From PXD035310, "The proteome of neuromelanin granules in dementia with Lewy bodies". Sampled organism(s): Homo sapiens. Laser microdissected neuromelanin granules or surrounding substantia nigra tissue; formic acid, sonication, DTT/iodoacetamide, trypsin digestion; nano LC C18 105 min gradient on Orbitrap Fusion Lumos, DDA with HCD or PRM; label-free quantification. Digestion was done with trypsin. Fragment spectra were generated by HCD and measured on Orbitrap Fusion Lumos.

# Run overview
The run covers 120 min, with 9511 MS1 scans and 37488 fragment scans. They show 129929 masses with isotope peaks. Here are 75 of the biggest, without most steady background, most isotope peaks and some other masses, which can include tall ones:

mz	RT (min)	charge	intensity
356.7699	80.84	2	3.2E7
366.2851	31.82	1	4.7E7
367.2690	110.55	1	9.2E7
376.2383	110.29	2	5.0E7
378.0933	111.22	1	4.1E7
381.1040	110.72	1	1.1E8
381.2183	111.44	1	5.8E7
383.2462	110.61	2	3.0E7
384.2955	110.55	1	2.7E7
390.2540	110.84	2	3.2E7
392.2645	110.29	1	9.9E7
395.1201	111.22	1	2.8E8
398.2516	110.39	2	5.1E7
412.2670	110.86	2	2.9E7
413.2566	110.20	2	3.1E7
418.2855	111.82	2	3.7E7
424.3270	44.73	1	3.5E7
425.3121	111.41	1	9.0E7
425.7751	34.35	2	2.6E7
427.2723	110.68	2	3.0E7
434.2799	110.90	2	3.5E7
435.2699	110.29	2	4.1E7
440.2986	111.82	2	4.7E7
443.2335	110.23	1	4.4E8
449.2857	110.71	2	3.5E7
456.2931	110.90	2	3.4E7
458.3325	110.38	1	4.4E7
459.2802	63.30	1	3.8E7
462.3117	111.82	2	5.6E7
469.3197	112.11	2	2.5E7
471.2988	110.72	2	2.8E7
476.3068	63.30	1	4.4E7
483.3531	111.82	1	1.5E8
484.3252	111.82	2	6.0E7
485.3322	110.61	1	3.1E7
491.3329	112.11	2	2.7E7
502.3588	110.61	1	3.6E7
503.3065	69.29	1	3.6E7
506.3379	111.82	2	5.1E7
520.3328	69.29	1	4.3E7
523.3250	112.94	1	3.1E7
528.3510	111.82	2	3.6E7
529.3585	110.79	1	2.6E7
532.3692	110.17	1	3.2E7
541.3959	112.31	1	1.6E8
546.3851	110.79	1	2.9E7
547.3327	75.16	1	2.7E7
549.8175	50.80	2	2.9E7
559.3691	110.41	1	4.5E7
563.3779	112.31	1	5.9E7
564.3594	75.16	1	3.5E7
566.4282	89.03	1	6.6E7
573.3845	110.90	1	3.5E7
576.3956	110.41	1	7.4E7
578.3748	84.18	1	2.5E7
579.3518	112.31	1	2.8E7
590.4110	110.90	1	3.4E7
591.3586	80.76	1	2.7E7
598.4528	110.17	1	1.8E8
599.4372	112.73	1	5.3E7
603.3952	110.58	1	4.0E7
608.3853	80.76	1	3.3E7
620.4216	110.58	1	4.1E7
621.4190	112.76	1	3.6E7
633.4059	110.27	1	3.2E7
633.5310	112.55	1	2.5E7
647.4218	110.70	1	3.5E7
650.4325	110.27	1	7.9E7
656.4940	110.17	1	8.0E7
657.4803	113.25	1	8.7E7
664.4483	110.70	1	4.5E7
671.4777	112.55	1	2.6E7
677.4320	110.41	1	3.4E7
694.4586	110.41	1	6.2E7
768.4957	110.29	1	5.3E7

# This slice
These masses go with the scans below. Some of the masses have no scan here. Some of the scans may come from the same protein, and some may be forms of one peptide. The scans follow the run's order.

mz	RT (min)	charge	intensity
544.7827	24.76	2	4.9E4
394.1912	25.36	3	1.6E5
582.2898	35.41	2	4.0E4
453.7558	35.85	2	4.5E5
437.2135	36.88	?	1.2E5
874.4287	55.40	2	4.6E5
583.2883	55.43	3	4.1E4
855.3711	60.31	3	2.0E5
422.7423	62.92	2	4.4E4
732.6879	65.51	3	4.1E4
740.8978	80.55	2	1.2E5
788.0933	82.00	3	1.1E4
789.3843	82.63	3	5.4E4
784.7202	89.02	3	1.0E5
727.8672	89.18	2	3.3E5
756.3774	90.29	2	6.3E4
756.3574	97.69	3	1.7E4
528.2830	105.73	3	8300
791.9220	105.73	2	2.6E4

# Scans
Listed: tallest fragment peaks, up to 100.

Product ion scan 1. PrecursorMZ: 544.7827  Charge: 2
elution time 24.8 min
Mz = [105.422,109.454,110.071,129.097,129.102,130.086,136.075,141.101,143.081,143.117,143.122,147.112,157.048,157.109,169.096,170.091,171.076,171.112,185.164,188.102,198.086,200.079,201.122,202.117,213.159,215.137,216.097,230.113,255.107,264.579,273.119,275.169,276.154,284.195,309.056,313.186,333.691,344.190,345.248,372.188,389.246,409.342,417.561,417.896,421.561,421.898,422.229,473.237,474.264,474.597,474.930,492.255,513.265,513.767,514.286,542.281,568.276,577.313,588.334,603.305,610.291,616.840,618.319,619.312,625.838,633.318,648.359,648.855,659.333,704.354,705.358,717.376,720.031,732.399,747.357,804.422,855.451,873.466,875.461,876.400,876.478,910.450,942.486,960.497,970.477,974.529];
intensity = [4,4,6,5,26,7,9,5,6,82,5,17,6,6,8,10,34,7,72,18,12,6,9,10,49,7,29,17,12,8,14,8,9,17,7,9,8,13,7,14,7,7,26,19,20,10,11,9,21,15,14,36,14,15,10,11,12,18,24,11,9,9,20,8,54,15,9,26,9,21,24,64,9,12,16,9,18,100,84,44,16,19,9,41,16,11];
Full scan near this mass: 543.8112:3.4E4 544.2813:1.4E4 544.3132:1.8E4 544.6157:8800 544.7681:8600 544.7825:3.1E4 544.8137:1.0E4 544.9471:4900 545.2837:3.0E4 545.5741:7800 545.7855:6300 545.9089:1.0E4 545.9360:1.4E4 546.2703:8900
Possible identities:
- [Carbamidomethyl]-ASGVEGADVVK [0.80]
Assignments: 129.102 -> y1-H2O; 130.086 -> y1-NH3; 147.112 -> y1; 188.102 -> a2; 198.086 -> b2-H2O; 216.097 -> b2; 255.107 -> b3-H2O; 273.119 -> b3; 344.190 -> a4; 345.248 -> y3; 372.188 -> b4; 514.286 -> y5-NH3; 588.334 -> y6; 717.376 -> y7; 855.451 -> y9-H2O; 873.466 -> y9; 942.486 -> y10-H2O; 960.497 -> y10

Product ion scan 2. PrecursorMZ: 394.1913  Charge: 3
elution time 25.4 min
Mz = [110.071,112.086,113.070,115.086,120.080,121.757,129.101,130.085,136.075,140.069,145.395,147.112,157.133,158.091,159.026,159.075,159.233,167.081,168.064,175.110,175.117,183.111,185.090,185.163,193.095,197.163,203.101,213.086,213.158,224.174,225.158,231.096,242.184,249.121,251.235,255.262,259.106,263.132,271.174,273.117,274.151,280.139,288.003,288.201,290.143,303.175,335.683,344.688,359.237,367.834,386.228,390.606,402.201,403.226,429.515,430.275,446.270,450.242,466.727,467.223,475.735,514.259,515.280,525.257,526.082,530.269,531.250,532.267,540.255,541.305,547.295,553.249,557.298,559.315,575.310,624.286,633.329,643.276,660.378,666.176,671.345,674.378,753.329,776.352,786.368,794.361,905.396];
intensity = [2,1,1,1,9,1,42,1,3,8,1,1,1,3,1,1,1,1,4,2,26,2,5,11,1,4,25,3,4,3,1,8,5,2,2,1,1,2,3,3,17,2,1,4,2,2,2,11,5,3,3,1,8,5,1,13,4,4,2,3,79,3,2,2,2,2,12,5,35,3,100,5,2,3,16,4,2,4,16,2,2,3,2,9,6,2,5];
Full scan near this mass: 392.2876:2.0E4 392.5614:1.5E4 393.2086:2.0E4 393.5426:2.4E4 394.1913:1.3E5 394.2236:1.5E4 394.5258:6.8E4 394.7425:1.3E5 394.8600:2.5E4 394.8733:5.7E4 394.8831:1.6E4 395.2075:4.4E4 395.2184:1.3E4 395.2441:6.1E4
Possible identities:
- TEFDREIDR [0.99]
Assignments: 112.086 -> Imm-R-NH3; 120.080 -> Imm-F; 158.091 -> y1-NH3; 175.117 -> y1; 203.101 -> a2; 213.086 -> b2-H2O; 231.096 -> b2; 273.117 -> y2-NH3; 290.143 -> y2; 335.683 -> y5-H2O²⁺; 344.688 -> y5²⁺; 402.201 -> y6²⁺; 403.226 -> y3; 466.727 -> y7-H2O²⁺; 467.223 -> y7-NH3²⁺; 475.735 -> y7²⁺; 514.259 -> y4-H2O; 531.250 -> y8-H2O²⁺; 532.267 -> y4; 540.255 -> y8²⁺; 671.345 -> y5-NH3; 786.368 -> y6-NH3

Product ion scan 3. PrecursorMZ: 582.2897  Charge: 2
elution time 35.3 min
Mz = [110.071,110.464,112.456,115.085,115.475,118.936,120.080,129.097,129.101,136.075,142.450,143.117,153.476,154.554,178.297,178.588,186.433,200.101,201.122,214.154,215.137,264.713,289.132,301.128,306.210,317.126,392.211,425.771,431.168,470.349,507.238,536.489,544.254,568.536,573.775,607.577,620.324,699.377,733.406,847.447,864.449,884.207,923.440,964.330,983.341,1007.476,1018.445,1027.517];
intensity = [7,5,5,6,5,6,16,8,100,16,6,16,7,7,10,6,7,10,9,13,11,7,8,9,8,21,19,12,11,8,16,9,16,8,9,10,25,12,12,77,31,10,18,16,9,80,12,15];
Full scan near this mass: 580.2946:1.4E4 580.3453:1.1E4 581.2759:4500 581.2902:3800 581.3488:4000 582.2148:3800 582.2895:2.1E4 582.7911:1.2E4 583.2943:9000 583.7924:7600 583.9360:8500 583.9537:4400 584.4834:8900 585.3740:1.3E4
Possible identities:
- [Carbamidomethyl]-VC[Carbamidomethyl]NLIDSGTK [0.85]
Assignments: 129.101 -> a1; 289.132 -> a2; 317.126 -> b2; 392.211 -> y4; 431.168 -> b3; 507.238 -> y5; 544.254 -> b4; 573.775 -> parent-NH3²⁺; 620.324 -> y6; 733.406 -> y7; 847.447 -> y8; 1007.476 -> y9

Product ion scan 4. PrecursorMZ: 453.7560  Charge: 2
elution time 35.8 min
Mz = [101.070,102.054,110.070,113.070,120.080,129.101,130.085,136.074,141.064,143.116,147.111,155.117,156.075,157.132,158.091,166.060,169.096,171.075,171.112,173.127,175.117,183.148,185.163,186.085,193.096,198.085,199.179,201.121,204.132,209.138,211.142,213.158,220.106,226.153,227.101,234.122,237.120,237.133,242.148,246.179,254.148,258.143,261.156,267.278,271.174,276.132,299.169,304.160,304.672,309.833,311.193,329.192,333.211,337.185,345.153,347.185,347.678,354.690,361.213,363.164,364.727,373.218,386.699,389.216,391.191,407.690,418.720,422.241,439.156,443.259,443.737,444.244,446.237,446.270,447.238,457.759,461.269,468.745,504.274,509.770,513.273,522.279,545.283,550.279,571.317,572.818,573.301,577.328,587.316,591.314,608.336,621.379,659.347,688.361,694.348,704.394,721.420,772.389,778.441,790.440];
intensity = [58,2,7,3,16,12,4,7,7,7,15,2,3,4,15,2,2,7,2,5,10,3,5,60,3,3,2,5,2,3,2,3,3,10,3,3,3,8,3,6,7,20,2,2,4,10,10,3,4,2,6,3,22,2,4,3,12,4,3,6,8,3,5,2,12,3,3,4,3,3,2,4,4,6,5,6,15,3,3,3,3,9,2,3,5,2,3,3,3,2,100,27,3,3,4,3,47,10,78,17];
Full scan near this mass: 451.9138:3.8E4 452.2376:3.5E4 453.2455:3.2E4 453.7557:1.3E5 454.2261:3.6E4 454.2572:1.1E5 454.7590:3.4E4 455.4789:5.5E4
Possible identities:
- [Carbamidomethyl]-AGIFQSVK [0.85]
Assignments: 101.070 -> a1; 120.080 -> Imm-F; 129.101 -> y1-H2O; 130.085 -> y1-NH3; 143.116 -> GI-CO internal; 147.111 -> y1; 158.091 -> a2; 171.112 -> GI internal; 186.085 -> b2; 246.179 -> y2; 261.156 -> IF internal; 271.174 -> a3; 276.132 -> FQ internal; 299.169 -> b3; 304.672 -> y5²⁺; 333.211 -> y3; 345.153 -> FQS-H2O internal; 361.213 -> y6²⁺; 363.164 -> FQS internal; 389.216 -> IFQ internal; 443.259 -> y4-H2O; 444.244 -> y4-NH3; 446.237 -> b4; 461.269 -> y4; 591.314 -> y5-NH3; 608.336 -> y5; 704.394 -> y6-NH3; 721.420 -> y6; 778.441 -> y7

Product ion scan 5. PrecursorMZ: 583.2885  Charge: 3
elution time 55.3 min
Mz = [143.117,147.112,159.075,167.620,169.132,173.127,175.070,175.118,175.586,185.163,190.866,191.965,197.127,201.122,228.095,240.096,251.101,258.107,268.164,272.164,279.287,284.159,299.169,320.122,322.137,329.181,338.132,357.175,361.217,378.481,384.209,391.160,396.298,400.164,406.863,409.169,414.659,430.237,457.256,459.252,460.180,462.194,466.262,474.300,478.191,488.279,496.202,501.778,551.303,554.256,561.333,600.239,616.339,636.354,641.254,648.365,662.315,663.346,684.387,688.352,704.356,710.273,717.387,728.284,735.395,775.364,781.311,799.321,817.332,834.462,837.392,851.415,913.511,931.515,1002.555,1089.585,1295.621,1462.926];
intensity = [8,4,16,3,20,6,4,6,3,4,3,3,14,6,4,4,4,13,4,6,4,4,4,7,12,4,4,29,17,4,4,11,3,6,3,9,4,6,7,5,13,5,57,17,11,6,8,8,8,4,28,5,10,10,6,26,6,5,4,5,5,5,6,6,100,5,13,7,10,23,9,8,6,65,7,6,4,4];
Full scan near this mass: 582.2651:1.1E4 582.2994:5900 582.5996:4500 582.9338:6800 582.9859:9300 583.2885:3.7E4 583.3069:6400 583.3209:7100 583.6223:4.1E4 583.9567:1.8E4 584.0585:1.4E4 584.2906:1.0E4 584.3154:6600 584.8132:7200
Possible identities:
- SAYSSYSAPVSSSLSVR [0.99]
Assignments: 159.075 -> b2; 169.132 -> PV-CO internal; 173.127 -> SL-CO internal; 175.070 -> SS internal; 175.118 -> y1; 197.127 -> PV internal; 201.122 -> SL internal; 251.101 -> YS internal; 268.164 -> APV internal; 272.164 -> y5-H2O²⁺; 284.159 -> PVS internal; 320.122 -> YSS-H2O internal; 322.137 -> b3; 338.132 -> YSS internal; 361.217 -> y3; 391.160 -> b4-H2O; 409.169 -> b4; 457.256 -> y9-H2O²⁺; 466.262 -> y9²⁺; 474.300 -> y4; 478.191 -> b5-H2O; 496.202 -> b5; 501.778 -> y10²⁺; 561.333 -> y5; 641.254 -> b6-H2O; 648.365 -> y6; 717.387 -> y7-H2O; 728.284 -> b7-H2O; 735.395 -> y7; 799.321 -> b8-H2O; 817.332 -> b8; 834.462 -> y8; 913.511 -> y9-H2O; 931.515 -> y9; 1002.555 -> y10; 1089.585 -> y11

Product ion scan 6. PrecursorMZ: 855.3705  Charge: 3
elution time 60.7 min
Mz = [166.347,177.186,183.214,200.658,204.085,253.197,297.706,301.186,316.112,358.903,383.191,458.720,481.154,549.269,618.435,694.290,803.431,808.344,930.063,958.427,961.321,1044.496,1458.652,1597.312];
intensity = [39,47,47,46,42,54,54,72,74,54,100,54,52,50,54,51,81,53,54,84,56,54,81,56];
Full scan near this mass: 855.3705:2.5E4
Possible identities: no peptide assigned

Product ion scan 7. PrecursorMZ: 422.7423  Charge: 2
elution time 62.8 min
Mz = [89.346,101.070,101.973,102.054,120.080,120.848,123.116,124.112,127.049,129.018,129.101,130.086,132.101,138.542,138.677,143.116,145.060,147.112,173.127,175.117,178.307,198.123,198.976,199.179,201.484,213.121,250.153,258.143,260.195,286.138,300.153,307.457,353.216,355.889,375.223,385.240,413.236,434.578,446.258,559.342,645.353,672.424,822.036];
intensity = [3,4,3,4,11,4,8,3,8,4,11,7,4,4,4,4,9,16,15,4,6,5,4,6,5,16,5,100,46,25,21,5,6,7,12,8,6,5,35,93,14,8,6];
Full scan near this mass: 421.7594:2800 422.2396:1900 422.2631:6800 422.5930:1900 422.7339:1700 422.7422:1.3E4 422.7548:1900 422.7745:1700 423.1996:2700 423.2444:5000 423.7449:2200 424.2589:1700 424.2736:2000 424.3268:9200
Possible identities:
- DGIIADIK [0.99]
Assignments: 129.101 -> y1-H2O; 130.086 -> y1-NH3; 145.060 -> a2; 147.112 -> y1; 258.143 -> a3; 260.195 -> y2; 286.138 -> b3; 300.153 -> IAD internal; 375.223 -> y3; 413.236 -> IIAD internal; 446.258 -> y4; 559.342 -> y5; 672.424 -> y6

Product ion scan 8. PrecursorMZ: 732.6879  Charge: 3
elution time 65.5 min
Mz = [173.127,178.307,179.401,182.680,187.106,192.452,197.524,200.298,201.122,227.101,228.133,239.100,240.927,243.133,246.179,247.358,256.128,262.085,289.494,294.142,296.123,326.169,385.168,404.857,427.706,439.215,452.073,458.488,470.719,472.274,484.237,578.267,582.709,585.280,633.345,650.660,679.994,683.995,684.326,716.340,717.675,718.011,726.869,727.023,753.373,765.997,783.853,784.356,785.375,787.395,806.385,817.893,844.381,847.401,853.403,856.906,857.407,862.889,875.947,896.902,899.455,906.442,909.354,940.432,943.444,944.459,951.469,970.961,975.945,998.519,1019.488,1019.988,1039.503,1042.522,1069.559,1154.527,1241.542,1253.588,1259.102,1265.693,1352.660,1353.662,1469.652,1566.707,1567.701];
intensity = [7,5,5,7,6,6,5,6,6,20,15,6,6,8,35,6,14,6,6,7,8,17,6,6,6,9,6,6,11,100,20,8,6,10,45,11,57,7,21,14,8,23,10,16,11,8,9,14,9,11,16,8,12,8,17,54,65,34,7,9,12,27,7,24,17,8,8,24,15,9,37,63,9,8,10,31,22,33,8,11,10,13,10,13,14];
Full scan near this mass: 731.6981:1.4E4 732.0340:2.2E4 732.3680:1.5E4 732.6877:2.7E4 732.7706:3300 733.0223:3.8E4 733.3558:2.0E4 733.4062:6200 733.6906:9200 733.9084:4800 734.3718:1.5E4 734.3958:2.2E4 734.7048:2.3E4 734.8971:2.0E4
Possible identities:
- [Carbamidomethyl]-TPEVTC[Carbamidomethyl]VVVDVSHEDPEVK [0.75]
Assignments: 173.127 -> VT-CO internal; 187.106 -> VS internal; 201.122 -> VT internal; 227.101 -> PE internal; 228.133 -> a2; 246.179 -> y2; 256.128 -> b2; 262.085 -> TC[Carbamidomethyl] internal; 326.169 -> PEV internal; 385.168 -> b3; 470.719 -> y8²⁺; 472.274 -> y4; 484.237 -> b4; 585.280 -> b5; 679.994 -> y18³⁺; 716.340 -> y6; 806.385 -> y14²⁺; 844.381 -> b7; 853.403 -> y7; 856.906 -> y15²⁺; 857.407 -> y15²⁺ M+1; 862.889 -> b15²⁺; 906.442 -> y16²⁺; 940.432 -> y8; 943.444 -> b8; 970.961 -> y17²⁺; 1019.488 -> y18²⁺; 1019.988 -> y18²⁺ M+1; 1039.503 -> y9; 1042.522 -> b9; 1154.527 -> y10; 1253.588 -> y11; 1352.660 -> y12; 1353.662 -> y12 M+1

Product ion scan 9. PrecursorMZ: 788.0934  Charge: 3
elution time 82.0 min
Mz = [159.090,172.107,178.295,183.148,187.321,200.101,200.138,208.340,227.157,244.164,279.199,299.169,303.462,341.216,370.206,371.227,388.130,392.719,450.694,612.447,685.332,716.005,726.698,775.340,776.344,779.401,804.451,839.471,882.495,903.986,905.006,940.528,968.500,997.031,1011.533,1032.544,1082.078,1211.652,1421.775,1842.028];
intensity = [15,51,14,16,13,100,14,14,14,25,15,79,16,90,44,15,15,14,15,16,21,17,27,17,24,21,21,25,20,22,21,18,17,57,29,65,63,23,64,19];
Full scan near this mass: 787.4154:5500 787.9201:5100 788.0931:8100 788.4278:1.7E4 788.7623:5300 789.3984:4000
Possible identities:
- [Carbamidomethyl]-AAVAWEAGKPLSIEEIEVAPPK [0.75]
Assignments: 159.090 -> Imm-W; 172.107 -> a2; 200.101 -> b2; 244.164 -> y2; 299.169 -> b3; 341.216 -> y3; 370.206 -> b4; 685.332 -> b6; 839.471 -> y16²⁺; 882.495 -> y8; 903.986 -> y17²⁺; 997.031 -> y18²⁺; 1011.533 -> y9; 1032.544 -> y19²⁺; 1082.078 -> y20²⁺; 1211.652 -> y11; 1421.775 -> y13

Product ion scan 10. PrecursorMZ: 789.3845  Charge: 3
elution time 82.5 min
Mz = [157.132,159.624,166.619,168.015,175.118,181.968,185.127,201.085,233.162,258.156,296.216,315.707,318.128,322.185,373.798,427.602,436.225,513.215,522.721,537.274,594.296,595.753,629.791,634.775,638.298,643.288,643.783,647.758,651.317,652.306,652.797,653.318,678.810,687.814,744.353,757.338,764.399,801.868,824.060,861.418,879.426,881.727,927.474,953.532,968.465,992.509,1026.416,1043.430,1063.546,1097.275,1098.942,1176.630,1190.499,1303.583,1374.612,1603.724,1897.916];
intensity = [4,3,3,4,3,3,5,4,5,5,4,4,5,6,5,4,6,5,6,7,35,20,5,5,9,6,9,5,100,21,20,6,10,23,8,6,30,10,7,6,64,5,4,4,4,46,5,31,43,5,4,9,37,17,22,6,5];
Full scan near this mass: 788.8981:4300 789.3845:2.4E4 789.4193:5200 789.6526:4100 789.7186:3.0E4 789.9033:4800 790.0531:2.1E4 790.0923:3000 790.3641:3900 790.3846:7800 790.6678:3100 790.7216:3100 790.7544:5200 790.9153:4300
Possible identities:
- RTPDGTENGDFLALDLGGTNFR [0.99]
Assignments: 157.132 -> LA-CO internal; 175.118 -> y1; 185.127 -> LA internal; 258.156 -> b2; 322.185 -> y2; 436.225 -> y3; 513.215 -> b10-H2O²⁺; 537.274 -> y4; 594.296 -> y5; 595.753 -> b11²⁺; 643.288 -> b12-H2O²⁺; 643.783 -> b12-NH3²⁺; 651.317 -> y6; 678.810 -> b13-H2O²⁺; 687.814 -> b13²⁺; 744.353 -> b14²⁺; 757.338 -> b7; 764.399 -> y7; 801.868 -> b15²⁺; 861.418 -> y8-H2O; 879.426 -> y8; 992.509 -> y9; 1043.430 -> b10; 1063.546 -> y10; 1176.630 -> y11; 1190.499 -> b11; 1303.583 -> b12; 1374.612 -> b13

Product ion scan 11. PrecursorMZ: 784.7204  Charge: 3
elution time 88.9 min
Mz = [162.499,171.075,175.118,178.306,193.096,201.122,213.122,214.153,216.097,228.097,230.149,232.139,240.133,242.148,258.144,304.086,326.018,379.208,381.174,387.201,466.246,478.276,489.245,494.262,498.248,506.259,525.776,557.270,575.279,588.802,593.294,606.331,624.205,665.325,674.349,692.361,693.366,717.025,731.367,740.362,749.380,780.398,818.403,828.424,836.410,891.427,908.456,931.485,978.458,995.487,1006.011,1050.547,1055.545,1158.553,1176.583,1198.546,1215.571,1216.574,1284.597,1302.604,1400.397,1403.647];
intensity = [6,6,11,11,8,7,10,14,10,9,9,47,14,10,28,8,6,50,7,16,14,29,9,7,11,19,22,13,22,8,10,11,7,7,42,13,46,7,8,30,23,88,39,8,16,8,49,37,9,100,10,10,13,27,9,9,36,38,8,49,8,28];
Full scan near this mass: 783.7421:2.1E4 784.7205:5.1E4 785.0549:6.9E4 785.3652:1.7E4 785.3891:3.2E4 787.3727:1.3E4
Possible identities:
- [Carbamidomethyl]-LSFTSVGSITSGYSQSSQVFGR [0.70]
Assignments: 175.118 -> y1; 201.122 -> SI internal; 216.097 -> SQ internal; 230.149 -> a2; 232.139 -> y2; 240.133 -> b2-H2O; 258.144 -> b2; 379.208 -> y3; 387.201 -> b3-H2O; 478.276 -> y4; 489.245 -> y9-H2O²⁺; 498.248 -> y9²⁺; 506.259 -> b4; 575.279 -> b5-H2O; 593.294 -> b5; 606.331 -> y5; 674.349 -> b6-H2O; 692.361 -> b6; 693.366 -> y6; 731.367 -> b7-H2O; 749.380 -> b7; 780.398 -> y7; 818.403 -> b8-H2O; 836.410 -> b8; 891.427 -> y8-NH3; 908.456 -> y8; 931.485 -> b9-H2O; 978.458 -> y9-NH3; 995.487 -> y9; 1050.547 -> b10; 1158.553 -> y10; 1176.583 -> b12-H2O; 1198.546 -> y11-NH3; 1215.571 -> y11; 1216.574 -> y11 M+1; 1284.597 -> y12-H2O; 1302.604 -> y12; 1403.647 -> y13

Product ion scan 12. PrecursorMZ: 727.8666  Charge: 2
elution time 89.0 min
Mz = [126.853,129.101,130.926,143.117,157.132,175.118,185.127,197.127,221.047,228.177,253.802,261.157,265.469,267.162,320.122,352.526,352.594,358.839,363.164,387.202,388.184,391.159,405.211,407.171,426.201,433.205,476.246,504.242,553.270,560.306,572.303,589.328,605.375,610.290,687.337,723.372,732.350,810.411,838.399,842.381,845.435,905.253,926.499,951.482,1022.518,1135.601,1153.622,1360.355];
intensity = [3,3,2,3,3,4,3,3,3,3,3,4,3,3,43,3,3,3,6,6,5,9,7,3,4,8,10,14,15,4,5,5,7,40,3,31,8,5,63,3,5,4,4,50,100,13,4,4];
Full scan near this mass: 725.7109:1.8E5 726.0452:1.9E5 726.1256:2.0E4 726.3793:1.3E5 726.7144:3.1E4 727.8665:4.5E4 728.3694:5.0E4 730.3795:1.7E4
Possible identities:
- GDFIALDLGGSSFR [0.99]
Assignments: 157.132 -> IA-CO internal; 175.118 -> y1; 185.127 -> IA internal; 261.157 -> FI internal; 320.122 -> b3; 405.211 -> a4; 433.205 -> b4; 476.246 -> y9²⁺; 504.242 -> b5; 553.270 -> y5; 610.290 -> y6; 723.372 -> y7; 732.350 -> b7; 838.399 -> y8; 845.435 -> b8; 951.482 -> y9; 1022.518 -> y10; 1135.601 -> y11

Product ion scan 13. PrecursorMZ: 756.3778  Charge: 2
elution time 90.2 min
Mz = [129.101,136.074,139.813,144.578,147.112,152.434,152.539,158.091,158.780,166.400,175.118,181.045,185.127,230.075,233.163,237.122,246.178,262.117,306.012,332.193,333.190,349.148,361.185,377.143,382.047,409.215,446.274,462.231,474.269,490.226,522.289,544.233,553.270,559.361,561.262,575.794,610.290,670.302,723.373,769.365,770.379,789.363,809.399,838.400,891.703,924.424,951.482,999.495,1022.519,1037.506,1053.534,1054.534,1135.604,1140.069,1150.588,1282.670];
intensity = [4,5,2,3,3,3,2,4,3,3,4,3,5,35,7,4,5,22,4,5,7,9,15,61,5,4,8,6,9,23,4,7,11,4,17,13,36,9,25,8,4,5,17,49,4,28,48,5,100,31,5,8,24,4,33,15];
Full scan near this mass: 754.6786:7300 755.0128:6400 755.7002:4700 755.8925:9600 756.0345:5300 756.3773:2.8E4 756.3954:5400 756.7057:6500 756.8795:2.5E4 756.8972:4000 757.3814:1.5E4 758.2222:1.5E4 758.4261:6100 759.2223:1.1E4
Against scan 12, this peptide measures about 57.02 Da heavier. The peaks in common include that scan's y1, y5, y6, y7, y8, y9, y10 and y11. Shifted by that mass: scan 12's b3 to 377.143, b4 to 490.226, b5 to 561.262.
Possible identities:
- [Carbamidomethyl]-GDFIALDLGGSSFR [0.70]
Assignments: 158.091 -> y1-NH3; 175.118 -> y1; 185.127 -> IA internal; 230.075 -> b2; 332.193 -> FIA internal; 349.148 -> a3; 377.143 -> b3; 409.215 -> y3; 462.231 -> a4; 490.226 -> b4; 553.270 -> y5; 561.262 -> b5; 610.290 -> y6; 723.373 -> y7; 838.400 -> y8; 951.482 -> y9; 1022.519 -> y10; 1135.604 -> y11; 1282.670 -> y12

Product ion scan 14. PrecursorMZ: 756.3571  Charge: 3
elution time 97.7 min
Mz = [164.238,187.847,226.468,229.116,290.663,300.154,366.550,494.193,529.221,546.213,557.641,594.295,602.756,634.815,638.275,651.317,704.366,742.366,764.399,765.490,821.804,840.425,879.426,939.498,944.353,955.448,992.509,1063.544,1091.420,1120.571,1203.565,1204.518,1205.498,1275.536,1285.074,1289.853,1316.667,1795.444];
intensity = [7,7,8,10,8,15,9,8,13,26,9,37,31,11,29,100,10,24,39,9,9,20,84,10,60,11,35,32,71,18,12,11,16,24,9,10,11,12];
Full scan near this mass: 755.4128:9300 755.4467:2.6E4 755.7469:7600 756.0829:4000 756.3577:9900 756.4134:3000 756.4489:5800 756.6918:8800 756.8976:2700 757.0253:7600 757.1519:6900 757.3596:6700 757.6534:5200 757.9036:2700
Possible identities:
- [Carbamidomethyl]-TPDGTENGDFLALDLGGTNFR [0.25]
- TPD[Carbamidomethyl]GTENGDFLALDLGGTNFR [0.05]
Assignments for the leading candidate: 229.116 -> LD internal; 300.154 -> ALD internal; 529.221 -> b5; 594.295 -> y5; 651.317 -> y6; 764.399 -> y7; 879.426 -> y8; 944.353 -> b9; 992.509 -> y9; 1063.544 -> y10; 1091.420 -> b10; 1275.536 -> b12

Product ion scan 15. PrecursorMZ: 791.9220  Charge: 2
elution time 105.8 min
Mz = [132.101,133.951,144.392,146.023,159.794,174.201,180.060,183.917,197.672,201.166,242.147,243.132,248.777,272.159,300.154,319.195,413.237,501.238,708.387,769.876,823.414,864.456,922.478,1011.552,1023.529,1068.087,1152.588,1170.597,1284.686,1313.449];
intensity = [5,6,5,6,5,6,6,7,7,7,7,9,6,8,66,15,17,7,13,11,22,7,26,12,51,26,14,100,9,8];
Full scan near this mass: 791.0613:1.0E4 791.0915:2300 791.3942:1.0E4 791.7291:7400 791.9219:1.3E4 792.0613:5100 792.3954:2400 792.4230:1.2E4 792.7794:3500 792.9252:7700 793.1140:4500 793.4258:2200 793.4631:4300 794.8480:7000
Possible identities:
- ADLIFTVDFEIATK [0.99]
Assignments: 243.132 -> EI internal; 272.159 -> a3; 300.154 -> b3; 319.195 -> y3; 413.237 -> b4; 708.387 -> y6; 823.414 -> y7; 922.478 -> y8; 1023.529 -> y9; 1152.588 -> y10-H2O; 1170.597 -> y10

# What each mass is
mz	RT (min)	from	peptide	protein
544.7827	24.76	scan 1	[Carbamidomethyl]-ASGVEGADVVK (uncertain)	HK1, if the peptide is right
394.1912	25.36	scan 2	TEFDREIDR	HK1
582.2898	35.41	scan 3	[Carbamidomethyl]-VC[Carbamidomethyl]NLIDSGTK	ALDH6A1
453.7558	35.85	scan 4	[Carbamidomethyl]-AGIFQSVK	COX6C
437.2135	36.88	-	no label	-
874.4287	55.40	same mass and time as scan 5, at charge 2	SAYSSYSAPVSSSLSVR	NEFL
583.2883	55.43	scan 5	SAYSSYSAPVSSSLSVR	NEFL
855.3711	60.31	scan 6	no label	-
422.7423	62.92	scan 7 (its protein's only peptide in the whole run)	DGIIADIK	SH3BP5 (rests on one peptide)
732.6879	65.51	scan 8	[Carbamidomethyl]-TPEVTC[Carbamidomethyl]VVVDVSHEDPEVK (uncertain)	Immunoglobulin gamma-1 heavy chain (P0DOX5) (or a close relative), if the peptide is right
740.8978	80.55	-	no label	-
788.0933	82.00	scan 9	[Carbamidomethyl]-AAVAWEAGKPLSIEEIEVAPPK (uncertain)	ADH5, if the peptide is right
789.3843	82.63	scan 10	RTPDGTENGDFLALDLGGTNFR	HK1
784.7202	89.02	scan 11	[Carbamidomethyl]-LSFTSVGSITSGYSQSSQVFGR (uncertain)	NEFL, if the peptide is right
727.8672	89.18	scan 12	GDFIALDLGGSSFR	HK1
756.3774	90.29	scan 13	[Carbamidomethyl]-GDFIALDLGGSSFR (uncertain)	HK1, if the peptide is right
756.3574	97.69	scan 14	[Carbamidomethyl]-TPDGTENGDFLALDLGGTNFR (only a guess)	HK1, if the peptide is right
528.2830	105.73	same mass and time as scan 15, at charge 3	ADLIFTVDFEIATK	DYNC1H1
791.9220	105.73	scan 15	ADLIFTVDFEIATK	DYNC1H1

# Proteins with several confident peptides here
- Scans 2, 10 and 12: 3 peptides of Hexokinase-1 (HK1, P19367). These scans cover residues 78-91, 275-283 and 518-539 of its 917 residues. Scans 1, 13 and 14 may belong here too.